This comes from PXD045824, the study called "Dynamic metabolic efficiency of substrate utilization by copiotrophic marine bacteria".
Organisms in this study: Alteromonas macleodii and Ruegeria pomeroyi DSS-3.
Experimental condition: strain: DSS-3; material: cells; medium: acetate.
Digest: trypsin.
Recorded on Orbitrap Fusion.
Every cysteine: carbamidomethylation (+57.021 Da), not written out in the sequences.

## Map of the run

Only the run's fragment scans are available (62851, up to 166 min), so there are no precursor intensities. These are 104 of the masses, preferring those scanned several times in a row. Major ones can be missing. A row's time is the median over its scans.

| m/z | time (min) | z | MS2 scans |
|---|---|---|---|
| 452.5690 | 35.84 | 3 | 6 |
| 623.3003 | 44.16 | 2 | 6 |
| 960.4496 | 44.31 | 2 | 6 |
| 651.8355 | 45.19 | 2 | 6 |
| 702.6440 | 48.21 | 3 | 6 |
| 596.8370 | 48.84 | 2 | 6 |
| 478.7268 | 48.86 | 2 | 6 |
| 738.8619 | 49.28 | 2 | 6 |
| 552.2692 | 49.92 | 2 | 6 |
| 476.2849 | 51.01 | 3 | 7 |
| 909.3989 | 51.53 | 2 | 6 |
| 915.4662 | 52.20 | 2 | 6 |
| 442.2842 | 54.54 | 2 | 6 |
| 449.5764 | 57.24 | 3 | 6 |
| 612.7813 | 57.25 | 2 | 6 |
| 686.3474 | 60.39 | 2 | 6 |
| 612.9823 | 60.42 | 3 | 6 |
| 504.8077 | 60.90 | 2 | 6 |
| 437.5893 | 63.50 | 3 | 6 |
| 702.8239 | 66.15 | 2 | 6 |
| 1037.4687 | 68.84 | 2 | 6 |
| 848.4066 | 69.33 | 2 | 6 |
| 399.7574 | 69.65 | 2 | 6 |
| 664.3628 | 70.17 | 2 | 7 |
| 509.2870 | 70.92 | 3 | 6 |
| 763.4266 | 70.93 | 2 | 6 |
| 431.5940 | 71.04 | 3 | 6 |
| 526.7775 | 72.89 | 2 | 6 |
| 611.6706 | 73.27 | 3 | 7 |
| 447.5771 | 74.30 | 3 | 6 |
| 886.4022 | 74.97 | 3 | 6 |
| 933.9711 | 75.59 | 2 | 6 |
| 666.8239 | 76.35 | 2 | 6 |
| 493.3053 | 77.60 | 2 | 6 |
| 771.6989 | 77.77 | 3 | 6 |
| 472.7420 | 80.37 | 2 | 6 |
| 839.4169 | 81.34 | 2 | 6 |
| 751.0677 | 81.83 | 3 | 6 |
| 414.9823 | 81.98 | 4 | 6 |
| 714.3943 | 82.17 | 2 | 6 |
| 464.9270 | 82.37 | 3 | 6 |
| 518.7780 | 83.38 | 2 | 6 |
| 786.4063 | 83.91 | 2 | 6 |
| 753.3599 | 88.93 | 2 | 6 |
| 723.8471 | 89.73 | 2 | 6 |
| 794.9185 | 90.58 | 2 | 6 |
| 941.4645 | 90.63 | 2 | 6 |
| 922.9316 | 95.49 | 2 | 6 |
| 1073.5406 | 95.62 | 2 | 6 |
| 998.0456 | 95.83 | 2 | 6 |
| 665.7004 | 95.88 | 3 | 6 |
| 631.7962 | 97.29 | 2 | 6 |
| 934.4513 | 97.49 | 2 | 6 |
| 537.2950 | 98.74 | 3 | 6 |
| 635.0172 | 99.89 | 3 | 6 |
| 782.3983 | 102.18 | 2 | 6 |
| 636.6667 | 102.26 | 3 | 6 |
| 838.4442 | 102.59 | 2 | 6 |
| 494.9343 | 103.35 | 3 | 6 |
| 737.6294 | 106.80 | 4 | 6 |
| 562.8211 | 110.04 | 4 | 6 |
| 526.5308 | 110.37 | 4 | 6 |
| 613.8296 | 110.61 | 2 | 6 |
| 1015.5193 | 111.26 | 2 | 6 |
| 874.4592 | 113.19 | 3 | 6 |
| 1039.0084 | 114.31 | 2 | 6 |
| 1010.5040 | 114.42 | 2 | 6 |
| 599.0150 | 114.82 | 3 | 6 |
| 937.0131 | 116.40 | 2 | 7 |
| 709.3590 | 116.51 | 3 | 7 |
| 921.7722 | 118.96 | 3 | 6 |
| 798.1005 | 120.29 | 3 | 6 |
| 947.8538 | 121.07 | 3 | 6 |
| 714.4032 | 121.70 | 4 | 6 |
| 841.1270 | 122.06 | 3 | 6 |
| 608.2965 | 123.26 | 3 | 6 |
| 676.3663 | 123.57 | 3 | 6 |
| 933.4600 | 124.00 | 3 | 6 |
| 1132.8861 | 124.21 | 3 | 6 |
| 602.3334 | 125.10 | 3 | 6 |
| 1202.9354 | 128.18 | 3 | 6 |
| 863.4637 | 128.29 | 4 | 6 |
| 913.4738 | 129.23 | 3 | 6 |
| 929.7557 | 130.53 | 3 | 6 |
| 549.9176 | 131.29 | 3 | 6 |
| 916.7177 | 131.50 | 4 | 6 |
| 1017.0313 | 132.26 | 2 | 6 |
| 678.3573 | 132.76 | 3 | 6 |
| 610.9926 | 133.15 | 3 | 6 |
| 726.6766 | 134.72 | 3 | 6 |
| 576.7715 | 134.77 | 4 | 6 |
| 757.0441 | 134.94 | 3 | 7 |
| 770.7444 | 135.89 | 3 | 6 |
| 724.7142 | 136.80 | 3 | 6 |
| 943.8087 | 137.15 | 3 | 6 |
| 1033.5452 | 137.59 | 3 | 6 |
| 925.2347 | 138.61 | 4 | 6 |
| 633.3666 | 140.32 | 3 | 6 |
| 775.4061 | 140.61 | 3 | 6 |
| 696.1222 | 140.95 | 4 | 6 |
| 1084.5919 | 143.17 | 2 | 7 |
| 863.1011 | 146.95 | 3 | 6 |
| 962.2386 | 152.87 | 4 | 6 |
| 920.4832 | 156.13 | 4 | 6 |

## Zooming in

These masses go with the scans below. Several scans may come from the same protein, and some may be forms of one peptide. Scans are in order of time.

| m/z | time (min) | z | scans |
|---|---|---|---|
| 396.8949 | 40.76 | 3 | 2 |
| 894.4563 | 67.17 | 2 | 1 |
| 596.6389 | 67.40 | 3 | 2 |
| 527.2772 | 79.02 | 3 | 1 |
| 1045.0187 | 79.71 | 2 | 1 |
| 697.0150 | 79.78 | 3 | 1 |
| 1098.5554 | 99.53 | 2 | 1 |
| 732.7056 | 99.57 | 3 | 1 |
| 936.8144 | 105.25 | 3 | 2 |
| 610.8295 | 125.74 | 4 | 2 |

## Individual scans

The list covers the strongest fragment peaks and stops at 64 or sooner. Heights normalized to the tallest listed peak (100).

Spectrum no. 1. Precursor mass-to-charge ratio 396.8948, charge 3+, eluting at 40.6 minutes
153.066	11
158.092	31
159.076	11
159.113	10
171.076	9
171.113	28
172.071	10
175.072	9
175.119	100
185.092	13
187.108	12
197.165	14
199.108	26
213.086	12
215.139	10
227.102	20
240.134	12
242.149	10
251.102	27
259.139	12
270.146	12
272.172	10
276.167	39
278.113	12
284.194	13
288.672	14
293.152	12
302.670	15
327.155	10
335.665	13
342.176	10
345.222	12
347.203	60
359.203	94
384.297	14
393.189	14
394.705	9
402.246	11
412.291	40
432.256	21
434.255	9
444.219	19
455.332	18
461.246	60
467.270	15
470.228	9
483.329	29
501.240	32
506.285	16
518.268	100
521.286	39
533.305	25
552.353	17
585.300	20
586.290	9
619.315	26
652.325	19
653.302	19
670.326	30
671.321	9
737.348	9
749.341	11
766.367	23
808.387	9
Putative IDs:
1) KLGLASTGNATR, 0.99
From: PmbA (SPO3442, Q5LMX0)
Fragment matches: 158.09 y1-NH3+, 159.08 internal AS, 171.11 internal LG, 172.07 internal GN, 175.12 y1+, 242.15 internal GLA, 259.14 y2-NH3+, 276.17 y2+, 284.19 internal LGL, 347.20 y3+, 384.30 a4+, 412.29 b4+, 444.22 y4-NH3+, 455.33 a5+, 461.25 y4+, 483.33 b5+, 501.24 y5-NH3+, 518.27 y5+, 552.35 b6-H2O+, 619.32 y6+

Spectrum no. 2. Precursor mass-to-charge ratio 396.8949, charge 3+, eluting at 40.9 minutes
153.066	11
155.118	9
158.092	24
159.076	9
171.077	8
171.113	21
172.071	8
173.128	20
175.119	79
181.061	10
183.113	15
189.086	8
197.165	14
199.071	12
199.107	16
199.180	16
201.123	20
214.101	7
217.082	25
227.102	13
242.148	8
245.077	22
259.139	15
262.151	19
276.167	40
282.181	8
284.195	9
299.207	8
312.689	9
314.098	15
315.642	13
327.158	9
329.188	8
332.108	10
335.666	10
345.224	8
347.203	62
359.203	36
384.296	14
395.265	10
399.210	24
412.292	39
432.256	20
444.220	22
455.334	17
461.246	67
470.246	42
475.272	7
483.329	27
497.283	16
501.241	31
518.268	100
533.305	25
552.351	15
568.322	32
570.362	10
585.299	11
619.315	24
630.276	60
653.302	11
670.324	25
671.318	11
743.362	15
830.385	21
The same precursor as scan 1 and at about the same time. The peaks in common include that scan's b4+, b5+, y1+, y2+, y3+, y4+, y5+ and y6+.
Putative IDs:
1) KLGLASTGNATR, 0.99
From: PmbA (SPO3442, Q5LMX0)
Fragment matches: 158.09 y1-NH3+, 159.08 internal AS, 171.08 internal ST-H2O, 171.11 internal LG, 172.07 internal GN, 175.12 y1+, 189.09 internal ST, 242.15 internal GLA, 259.14 y2-NH3+, 276.17 y2+, 282.18 b3-NH3+, 284.20 internal LGL, 299.21 b3+, 347.20 y3+, 384.30 a4+, 395.27 b4-NH3+, 412.29 b4+, 444.22 y4-NH3+, 455.33 a5+, 461.25 y4+, 483.33 b5+, 501.24 y5-NH3+, 518.27 y5+, 552.35 b6-H2O+, 570.36 b6+, 619.32 y6+
Likely co-fragmented peptide: LDESLCAHSR, 3+, precursor 396.52. Ions: 262.15 y2+, 399.21 y3+, 470.25 y4+, 630.28 y5+, 743.36 y6+

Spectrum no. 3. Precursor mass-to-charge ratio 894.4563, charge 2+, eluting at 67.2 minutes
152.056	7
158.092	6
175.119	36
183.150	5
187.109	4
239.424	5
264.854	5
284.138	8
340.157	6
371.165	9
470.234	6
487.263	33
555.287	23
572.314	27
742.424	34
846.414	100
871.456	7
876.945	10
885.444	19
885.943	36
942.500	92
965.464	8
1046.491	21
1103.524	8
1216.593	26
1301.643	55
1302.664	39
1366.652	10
Putative IDs:
1) VSGSRPFDAEGLPTQAR, 0.99
From: PmbA (SPO3442, Q5LMX0)
Fragment matches: 158.09 y1-NH3+, 175.12 y1+, 187.11 b2+, 470.23 b5-NH3+, 487.26 b5+, 555.29 y5-NH3+, 572.31 y5+, 742.42 y7+, 846.41 b8+, 871.46 y8+, 885.44 prec-H2O++, 885.94 prec-NH3++, 942.50 y9+, 1046.49 b10+, 1103.52 b11+, 1216.59 b12+, 1301.64 y12+

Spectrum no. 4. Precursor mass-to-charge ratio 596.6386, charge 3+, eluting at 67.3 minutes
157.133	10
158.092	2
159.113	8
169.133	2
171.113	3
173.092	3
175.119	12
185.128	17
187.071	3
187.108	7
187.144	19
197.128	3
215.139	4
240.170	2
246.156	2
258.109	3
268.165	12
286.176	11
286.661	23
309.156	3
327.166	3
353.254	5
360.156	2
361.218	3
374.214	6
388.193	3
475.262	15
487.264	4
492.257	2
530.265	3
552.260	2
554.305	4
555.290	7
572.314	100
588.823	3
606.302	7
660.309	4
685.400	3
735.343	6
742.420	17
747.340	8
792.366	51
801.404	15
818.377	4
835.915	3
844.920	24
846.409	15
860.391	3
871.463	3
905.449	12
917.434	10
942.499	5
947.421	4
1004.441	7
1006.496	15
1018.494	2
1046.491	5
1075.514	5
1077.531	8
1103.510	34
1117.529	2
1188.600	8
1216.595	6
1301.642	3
The same neutral mass as scan 3, in a different charge state and at about the same time. Recurring here: scan 3's b11+, b12+, y1+, y5+, y7+, y8+, y9+ and y12+.
Putative IDs:
1) VSGSRPFDAEGLPTQAR, 0.99
From: PmbA (SPO3442, Q5LMX0)
Fragment matches: 158.09 y1-NH3+, 159.11 a2+, 171.11 internal GL, 175.12 y1+, 187.07 internal DA, 187.11 b2+, 246.16 y2+, 258.11 internal AEG, 268.17 internal GLP, 286.66 y5++, 309.16 internal PTQ-H2O, 327.17 internal PTQ, 360.16 internal PFD, 374.21 y3+, 388.19 internal SGSR, 475.26 y4+, 487.26 b5+, 552.26 b11++, 554.31 y5-H2O+, 555.29 y5-NH3+, 572.31 y5+, 685.40 y6+, 742.42 y7+, 801.40 y15++, 835.92 y16-H2O++, 844.92 y16++, 846.41 b8+, 871.46 y8+, 942.50 y9+, 1018.49 a10+, 1046.49 b10+, 1075.51 a11+, 1103.51 b11+, 1188.60 a12+, 1216.60 b12+, 1301.64 y12+
Likely co-fragmented peptide: IATIGENMSVR, 2+, precursor 595.81. Ions: 185.13 b2+, 286.18 b3+, 361.22 y3+, 492.26 y4+, 606.30 y5+, 735.34 y6+, 792.37 y7+, 905.45 y8+, 917.43 b9+, 1006.50 y9+, 1077.53 y10+

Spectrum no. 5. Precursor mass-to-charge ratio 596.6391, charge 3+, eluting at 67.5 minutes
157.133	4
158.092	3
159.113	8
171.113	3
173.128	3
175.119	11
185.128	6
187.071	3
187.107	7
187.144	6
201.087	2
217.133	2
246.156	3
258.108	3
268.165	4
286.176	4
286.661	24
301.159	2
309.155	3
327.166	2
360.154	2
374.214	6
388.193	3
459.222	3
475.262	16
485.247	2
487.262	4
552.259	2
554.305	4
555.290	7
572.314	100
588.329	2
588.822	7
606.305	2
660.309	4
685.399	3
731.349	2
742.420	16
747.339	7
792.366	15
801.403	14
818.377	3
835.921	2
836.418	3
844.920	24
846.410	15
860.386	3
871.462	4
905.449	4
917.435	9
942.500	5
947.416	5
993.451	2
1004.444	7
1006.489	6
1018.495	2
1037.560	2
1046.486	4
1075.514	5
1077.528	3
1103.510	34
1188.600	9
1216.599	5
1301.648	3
The same precursor as scan 4 and at about the same time. Shared peaks include scan 4's y5++, y6+, y7+, y8+, y9+, y12+, y15++ and y16++.
Putative IDs:
1) VSGSRPFDAEGLPTQAR, 0.99
From: PmbA (SPO3442, Q5LMX0)
Fragment matches: 158.09 y1-NH3+, 159.11 a2+, 171.11 internal GL, 175.12 y1+, 187.07 internal DA, 187.11 b2+, 201.09 internal AE, 246.16 y2+, 258.11 internal AEG, 268.17 internal GLP, 286.66 y5++, 301.16 internal GSR, 309.16 internal PTQ-H2O, 327.17 internal PTQ, 360.15 internal PFD, 374.21 y3+, 388.19 internal SGSR, 459.22 b9++, 475.26 y4+, 487.26 b5+, 552.26 b11++, 554.31 y5-H2O+, 555.29 y5-NH3+, 572.31 y5+, 685.40 y6+, 742.42 y7+, 801.40 y15++, 835.92 y16-H2O++, 836.42 y16-H2O++ M+1, 844.92 y16++, 846.41 b8+, 871.46 y8+, 942.50 y9+, 1018.50 a10+, 1046.49 b10+, 1075.51 a11+, 1103.51 b11+, 1188.60 a12+, 1216.60 b12+, 1301.65 y12+
Likely co-fragmented peptide: IATIGENMSVR, 2+, precursor 595.81. Ions: 185.13 b2+, 286.18 b3+, 606.31 y5+, 792.37 y7+, 905.45 y8+, 917.44 b9+, 1077.53 y10+

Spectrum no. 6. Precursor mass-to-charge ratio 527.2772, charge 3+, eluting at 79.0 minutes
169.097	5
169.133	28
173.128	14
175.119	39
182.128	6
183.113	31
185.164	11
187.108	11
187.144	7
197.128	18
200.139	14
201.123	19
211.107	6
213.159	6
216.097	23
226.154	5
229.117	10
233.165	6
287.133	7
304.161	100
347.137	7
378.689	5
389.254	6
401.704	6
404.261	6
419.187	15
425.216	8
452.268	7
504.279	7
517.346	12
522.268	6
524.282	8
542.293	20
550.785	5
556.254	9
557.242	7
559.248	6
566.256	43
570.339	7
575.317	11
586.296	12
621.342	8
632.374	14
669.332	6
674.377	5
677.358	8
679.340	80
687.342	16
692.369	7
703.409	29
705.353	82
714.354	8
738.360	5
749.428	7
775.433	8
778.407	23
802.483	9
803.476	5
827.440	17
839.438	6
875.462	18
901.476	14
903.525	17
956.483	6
Putative IDs:
1) KPATGSYPVLFDER, 0.99
From: PmbA (SPO3442, Q5LMX0)
Fragment matches: 169.10 internal PA, 169.13 internal PV-CO, 175.12 y1+, 185.16 internal VL-CO, 197.13 internal PV, 213.16 internal VL, 226.15 b2+, 287.13 y2-NH3+, 304.16 y2+, 401.70 b8++, 419.19 y3+, 524.28 b6-H2O+, 542.29 b6+, 566.26 y4+, 677.36 a7+, 679.34 y5+, 687.34 b7-H2O+, 705.35 b7+, 778.41 y6+, 875.46 y7+, 901.48 b9+
Likely co-fragmented peptide: KQVSQMVTVADLTR, 3+, precursor 525.96. Ions: 504.28 y4+, 575.32 y5+, 674.38 y6+, 775.43 y7+

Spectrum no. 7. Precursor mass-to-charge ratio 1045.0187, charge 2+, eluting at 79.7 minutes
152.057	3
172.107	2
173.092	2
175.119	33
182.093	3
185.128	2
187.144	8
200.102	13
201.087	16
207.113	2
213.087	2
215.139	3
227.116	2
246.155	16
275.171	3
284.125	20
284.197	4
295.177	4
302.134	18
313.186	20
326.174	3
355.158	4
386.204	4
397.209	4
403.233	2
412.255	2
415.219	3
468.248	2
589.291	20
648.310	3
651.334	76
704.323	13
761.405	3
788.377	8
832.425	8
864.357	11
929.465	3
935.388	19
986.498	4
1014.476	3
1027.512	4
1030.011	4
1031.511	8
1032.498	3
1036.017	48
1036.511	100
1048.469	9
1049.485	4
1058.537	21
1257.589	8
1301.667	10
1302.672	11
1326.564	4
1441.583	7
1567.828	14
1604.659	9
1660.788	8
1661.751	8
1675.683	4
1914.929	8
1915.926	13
Putative IDs:
1) QAIVSSSDSRPEALAAMAER, 0.90
From: PmbA (SPO3442, Q5LMX0)
Fragment matches: 172.11 a2+, 173.09 internal EA-CO, 175.12 y1+, 182.09 b2-H2O+, 185.13 internal AI, 200.10 b2+, 201.09 internal EA, 284.20 internal AIV, 295.18 b3-H2O+, 313.19 b3+, 412.26 b4+, 648.31 y6+, 651.33 y12++, 761.41 y7+, 788.38 b8+, 832.43 y8+, 1014.48 b10-NH3+, 1031.51 b10+, 1036.02 prec-H2O++, 1036.51 prec-NH3++, 1058.54 y10+, 1257.59 b12+, 1301.67 y12+, 1302.67 y12+ M+1, 1914.93 b19+, 1915.93 b19+ M+1

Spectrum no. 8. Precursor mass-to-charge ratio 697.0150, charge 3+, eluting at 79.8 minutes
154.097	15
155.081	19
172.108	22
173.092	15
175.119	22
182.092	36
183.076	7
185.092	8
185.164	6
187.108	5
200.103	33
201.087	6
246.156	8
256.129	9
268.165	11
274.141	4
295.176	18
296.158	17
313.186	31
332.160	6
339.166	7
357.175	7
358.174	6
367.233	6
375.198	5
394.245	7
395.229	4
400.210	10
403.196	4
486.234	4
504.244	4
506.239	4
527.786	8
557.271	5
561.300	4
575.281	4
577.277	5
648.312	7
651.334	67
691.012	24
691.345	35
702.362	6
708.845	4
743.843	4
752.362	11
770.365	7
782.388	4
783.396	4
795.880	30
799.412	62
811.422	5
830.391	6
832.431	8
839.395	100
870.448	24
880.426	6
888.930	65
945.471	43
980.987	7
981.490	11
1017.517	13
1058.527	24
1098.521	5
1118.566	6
The same neutral mass as scan 7, at another charge and at about the same time. The peaks in common include that scan's b2+, b3+, y1+, y6+, y8+, y10+ and y12++.
Putative IDs:
1) QAIVSSSDSRPEALAAMAER, 0.99
From: PmbA (SPO3442, Q5LMX0)
Fragment matches: 172.11 a2+, 175.12 y1+, 182.09 b2-H2O+, 183.08 b2-NH3+, 187.11 internal VS, 200.10 b2+, 201.09 internal EA, 295.18 b3-H2O+, 296.16 b3-NH3+, 313.19 b3+, 358.17 y3-NH3+, 375.20 y3+, 394.25 b4-H2O+, 395.23 b4-NH3+, 506.24 y4+, 577.28 y5+, 648.31 y6+, 651.33 y12++, 691.01 prec-H2O+++, 691.35 prec-NH3+++, 708.85 y13++, 743.84 y14-NH3++, 752.36 y14++, 770.37 b8-H2O+, 783.40 b16-H2O++, 795.88 y15++, 830.39 y16-H2O++, 832.43 y8+, 839.40 y16++, 888.93 y17++, 945.47 y18++, 980.99 y19++, 981.49 y19++ M+1, 1058.53 y10+
Likely co-fragmented peptide: TATTFAPPVMEAR, 2+, precursor 696.35. Ions: 173.09 b2+, 246.16 y2+, 274.14 b3+, 702.36 y6+, 799.41 y7+, 870.45 y8+, 1017.52 y9+, 1118.57 y10+

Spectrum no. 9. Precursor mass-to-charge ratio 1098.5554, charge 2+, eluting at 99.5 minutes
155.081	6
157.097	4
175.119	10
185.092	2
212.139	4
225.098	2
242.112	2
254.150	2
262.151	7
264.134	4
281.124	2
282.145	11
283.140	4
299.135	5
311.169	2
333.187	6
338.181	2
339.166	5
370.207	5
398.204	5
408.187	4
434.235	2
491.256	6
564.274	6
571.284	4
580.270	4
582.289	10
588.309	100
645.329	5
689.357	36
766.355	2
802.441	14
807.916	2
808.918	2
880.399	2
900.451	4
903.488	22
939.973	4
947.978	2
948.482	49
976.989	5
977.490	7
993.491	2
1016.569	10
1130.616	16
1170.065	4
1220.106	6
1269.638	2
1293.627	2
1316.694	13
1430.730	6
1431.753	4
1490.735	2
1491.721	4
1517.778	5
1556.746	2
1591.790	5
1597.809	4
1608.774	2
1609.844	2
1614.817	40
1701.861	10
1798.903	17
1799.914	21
Putative IDs:
1) GVSGPPSPSNWNLTLTPGTASR, 0.99
From: PmbA (SPO3442, Q5LMX0)
Fragment matches: 155.08 internal GP, 157.10 b2+, 175.12 y1+, 185.09 internal PS, 242.11 internal SGP, 262.15 y2+, 264.13 internal PPS-H2O, 281.12 internal PSN-H2O, 282.15 internal PPS, 283.14 b4-H2O+, 299.14 internal PSN, 333.19 y3+, 339.17 internal SGPP, 370.21 a5+, 398.20 b5+, 434.24 y4+, 491.26 y5+, 564.27 b7-H2O+, 571.28 y6-NH3+, 580.27 internal PPSPSN, 582.29 b7+, 588.31 y6+, 689.36 y7+, 802.44 y8+, 807.92 y15++, 903.49 y9+, 939.97 y18-NH3++, 948.48 y18++, 976.99 y19++, 977.49 y19++ M+1, 1016.57 y10+, 1130.62 y11+, 1293.63 b13+, 1316.69 y12+, 1430.73 y13+, 1490.74 b15-NH3+, 1517.78 y14+, 1597.81 y15-NH3+, 1614.82 y15+, 1701.86 y16+, 1798.90 y17+, 1799.91 y17+ M+1

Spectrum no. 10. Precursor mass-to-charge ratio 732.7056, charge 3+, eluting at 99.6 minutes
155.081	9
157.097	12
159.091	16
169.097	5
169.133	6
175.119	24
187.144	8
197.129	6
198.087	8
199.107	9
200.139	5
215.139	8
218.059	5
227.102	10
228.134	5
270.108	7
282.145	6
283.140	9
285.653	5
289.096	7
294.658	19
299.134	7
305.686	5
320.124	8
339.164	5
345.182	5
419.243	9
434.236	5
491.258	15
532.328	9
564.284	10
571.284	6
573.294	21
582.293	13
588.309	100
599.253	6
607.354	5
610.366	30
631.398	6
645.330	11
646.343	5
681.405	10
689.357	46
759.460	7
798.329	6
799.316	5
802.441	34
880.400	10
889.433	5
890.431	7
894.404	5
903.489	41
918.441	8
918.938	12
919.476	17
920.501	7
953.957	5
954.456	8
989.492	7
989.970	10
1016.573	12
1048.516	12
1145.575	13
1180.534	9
Same neutral mass as scan 9, in a different charge state and at about the same time. Recurring here: that scan's y1+, y4+, y5+, y6+, y7+, y8+, y9+ and y10+.
Putative IDs:
1) GVSGPPSPSNWNLTLTPGTASR, 0.99
From: PmbA (SPO3442, Q5LMX0)
Fragment matches: 155.08 internal GP, 157.10 b2+, 159.09 immonium W, 175.12 y1+, 187.14 internal LT-CO, 197.13 internal LT-H2O, 199.11 internal TP, 200.14 internal NL-CO, 215.14 internal LT, 228.13 internal NL, 282.15 internal PPS, 283.14 b4-H2O+, 285.65 y6-H2O++, 294.66 y6++, 299.13 internal PSN, 339.16 internal SGPP, 345.18 y7++, 434.24 y4+, 491.26 y5+, 571.28 y6-NH3+, 582.29 b7+, 588.31 y6+, 599.25 internal PSNWN, 689.36 y7+, 802.44 y8+, 903.49 y9+, 1016.57 y10+, 1180.53 b12+
Likely co-fragmented peptide: FGDPECQVLMLR, 2+, precursor 732.85. Ions: 320.12 b3+, 419.24 y3+, 532.33 y4+, 631.40 y5+, 1145.58 y9+

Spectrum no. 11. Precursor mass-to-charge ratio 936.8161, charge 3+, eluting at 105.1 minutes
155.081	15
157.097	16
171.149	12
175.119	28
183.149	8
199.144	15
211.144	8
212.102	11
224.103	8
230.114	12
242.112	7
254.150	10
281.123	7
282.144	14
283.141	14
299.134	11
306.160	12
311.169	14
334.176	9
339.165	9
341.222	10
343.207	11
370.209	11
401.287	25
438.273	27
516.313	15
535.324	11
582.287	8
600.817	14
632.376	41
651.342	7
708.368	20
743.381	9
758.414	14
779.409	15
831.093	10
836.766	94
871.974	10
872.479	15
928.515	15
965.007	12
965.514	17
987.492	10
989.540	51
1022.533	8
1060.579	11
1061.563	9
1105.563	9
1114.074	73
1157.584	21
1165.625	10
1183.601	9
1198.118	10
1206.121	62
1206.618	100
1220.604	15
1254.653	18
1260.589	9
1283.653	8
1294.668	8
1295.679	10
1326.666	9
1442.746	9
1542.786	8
Relative to scan 9, this peptide measures about 612.33 Da heavier. Recurring here: scan 9's b2+, b7+ and y1+. Shifted by that mass, divided by the ion's charge: scan 9's y15++ to 1114.07 (y20++ here), y18++ to 1254.65 (y23++ here).
Putative IDs:
1) GVSGPPSPSNWNLTLTPGTASRDDLIR, 0.99
From: PmbA (SPO3442, Q5LMX0)
Fragment matches: 157.10 b2+, 175.12 y1+, 212.10 internal GTA-H2O, 224.10 internal SGP-H2O, 230.11 internal GTA, 242.11 internal SGP, 281.12 internal PSN-H2O, 282.14 internal PPS, 283.14 b4-H2O+, 299.13 internal PSN, 339.17 internal SGPP, 401.29 y3+, 516.31 y4+, 582.29 b7+, 600.82 y11++, 651.34 y12++, 758.41 y14++, 871.97 y16++, 872.48 y16++ M+1, 965.01 y17++, 965.51 y17++ M+1, 1105.56 y20-NH3++, 1114.07 y20++, 1157.58 y21++, 1183.60 y11-NH3+, 1206.12 y22++, 1206.62 y22++ M+1, 1254.65 y23++, 1326.67 y25++

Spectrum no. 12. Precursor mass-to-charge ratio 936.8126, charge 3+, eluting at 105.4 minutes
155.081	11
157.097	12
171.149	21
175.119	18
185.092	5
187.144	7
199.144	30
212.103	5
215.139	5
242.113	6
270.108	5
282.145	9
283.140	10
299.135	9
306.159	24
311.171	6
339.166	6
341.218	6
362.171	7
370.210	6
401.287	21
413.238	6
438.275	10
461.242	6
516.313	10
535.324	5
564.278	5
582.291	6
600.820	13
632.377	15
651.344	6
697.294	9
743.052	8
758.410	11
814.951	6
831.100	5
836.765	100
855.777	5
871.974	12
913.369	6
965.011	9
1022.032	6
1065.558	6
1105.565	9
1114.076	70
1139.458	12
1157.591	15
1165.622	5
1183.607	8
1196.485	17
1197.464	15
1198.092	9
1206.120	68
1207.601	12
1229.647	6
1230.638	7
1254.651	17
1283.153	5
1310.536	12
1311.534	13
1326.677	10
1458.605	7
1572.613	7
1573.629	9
The same precursor as scan 11 and at about the same time. Recurring here: scan 11's y14++, y16++, y17++, y20++, y21++, y22++, y23++ and y25++.
Putative IDs:
1) GVSGPPSPSNWNLTLTPGTASRDDLIR, 0.99
From: PmbA (SPO3442, Q5LMX0)
Fragment matches: 155.08 internal GP, 157.10 b2+, 175.12 y1+, 185.09 internal PS, 187.14 internal LT-CO, 215.14 internal LT, 242.11 internal SGP, 282.15 internal PPS, 283.14 b4-H2O+, 299.14 internal PSN, 339.17 internal SGPP, 401.29 y3+, 413.24 internal TLTP, 516.31 y4+, 564.28 b7-H2O+, 582.29 b7+, 600.82 y11++, 651.34 y12++, 758.41 y14++, 814.95 y15++, 855.78 y24+++, 871.97 y16++, 965.01 y17++, 1022.03 y18++, 1065.56 y19++, 1105.57 y20-NH3++, 1114.08 y20++, 1157.59 y21++, 1183.61 y11-NH3+, 1206.12 y22++, 1254.65 y23++, 1283.15 y24++, 1326.68 y25++

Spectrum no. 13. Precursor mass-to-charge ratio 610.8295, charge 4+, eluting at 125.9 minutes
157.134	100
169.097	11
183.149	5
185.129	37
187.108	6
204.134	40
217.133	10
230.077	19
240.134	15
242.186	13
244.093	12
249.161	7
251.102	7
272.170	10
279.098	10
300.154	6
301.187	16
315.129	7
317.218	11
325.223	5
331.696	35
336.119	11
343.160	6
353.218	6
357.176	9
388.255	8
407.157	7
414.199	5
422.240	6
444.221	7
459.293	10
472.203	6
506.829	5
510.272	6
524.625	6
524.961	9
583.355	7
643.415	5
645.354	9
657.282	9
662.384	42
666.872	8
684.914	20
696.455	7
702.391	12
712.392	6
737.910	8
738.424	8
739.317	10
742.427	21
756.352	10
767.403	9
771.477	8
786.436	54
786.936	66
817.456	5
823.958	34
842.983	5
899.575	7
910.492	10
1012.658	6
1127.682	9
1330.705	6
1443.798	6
Putative IDs:
1) DNLGEQVLPAALSLIEDPHRPR, 0.99
From: PmbA (SPO3442, Q5LMX0)
Fragment matches: 230.08 b2+, 240.13 internal PAA, 272.17 y2+, 300.15 internal LGE, 315.13 internal GEQ, 331.70 y5++, 343.16 b3+, 353.22 internal LPAA, 357.18 internal EQV, 414.20 internal NLGE, 510.27 y8++, 524.63 y14+++, 524.96 y14+++ M+1, 645.35 y5-NH3+, 657.28 b6+, 662.38 y5+, 666.87 y11++, 702.39 y12++, 737.91 y13++, 756.35 b7+, 786.44 y14++, 786.94 y14++ M+1, 842.98 y15++
Likely co-fragmented peptide: ALYDGALDLKQALAALKG, 3+, precursor 611.02. Ions: 185.13 b2+, 204.13 y2+, 317.22 y3+, 388.26 y4+, 459.29 y5+, 643.42 y7+, 771.48 y8+, 1012.66 y10+, 1127.68 y11+

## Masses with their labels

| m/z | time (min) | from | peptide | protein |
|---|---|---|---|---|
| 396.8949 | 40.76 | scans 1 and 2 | KLGLASTGNATR | PmbA (Q5LMX0) |
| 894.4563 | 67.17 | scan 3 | VSGSRPFDAEGLPTQAR | PmbA (Q5LMX0) |
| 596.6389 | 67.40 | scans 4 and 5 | VSGSRPFDAEGLPTQAR | PmbA (Q5LMX0) |
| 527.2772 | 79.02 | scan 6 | KPATGSYPVLFDER | PmbA (Q5LMX0) |
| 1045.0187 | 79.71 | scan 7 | QAIVSSSDSRPEALAAMAER | PmbA (Q5LMX0) |
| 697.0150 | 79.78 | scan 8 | QAIVSSSDSRPEALAAMAER | PmbA (Q5LMX0) |
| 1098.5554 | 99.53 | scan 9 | GVSGPPSPSNWNLTLTPGTASR | PmbA (Q5LMX0) |
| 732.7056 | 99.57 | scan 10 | GVSGPPSPSNWNLTLTPGTASR | PmbA (Q5LMX0) |
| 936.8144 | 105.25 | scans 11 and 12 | GVSGPPSPSNWNLTLTPGTASRDDLIR | PmbA (Q5LMX0) |
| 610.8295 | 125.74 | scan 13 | DNLGEQVLPAALSLIEDPHRPR | PmbA (Q5LMX0) |

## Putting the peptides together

- Scans 1, 2, 3, 4, 5, 6, 7, 8, 9, 10, 11, 12 and 13: 7 peptides of PmbA (SPO3442, Q5LMX0). These scans cover residues 84-103, 248-261, 288-326 and 346-384 of its 468 residues.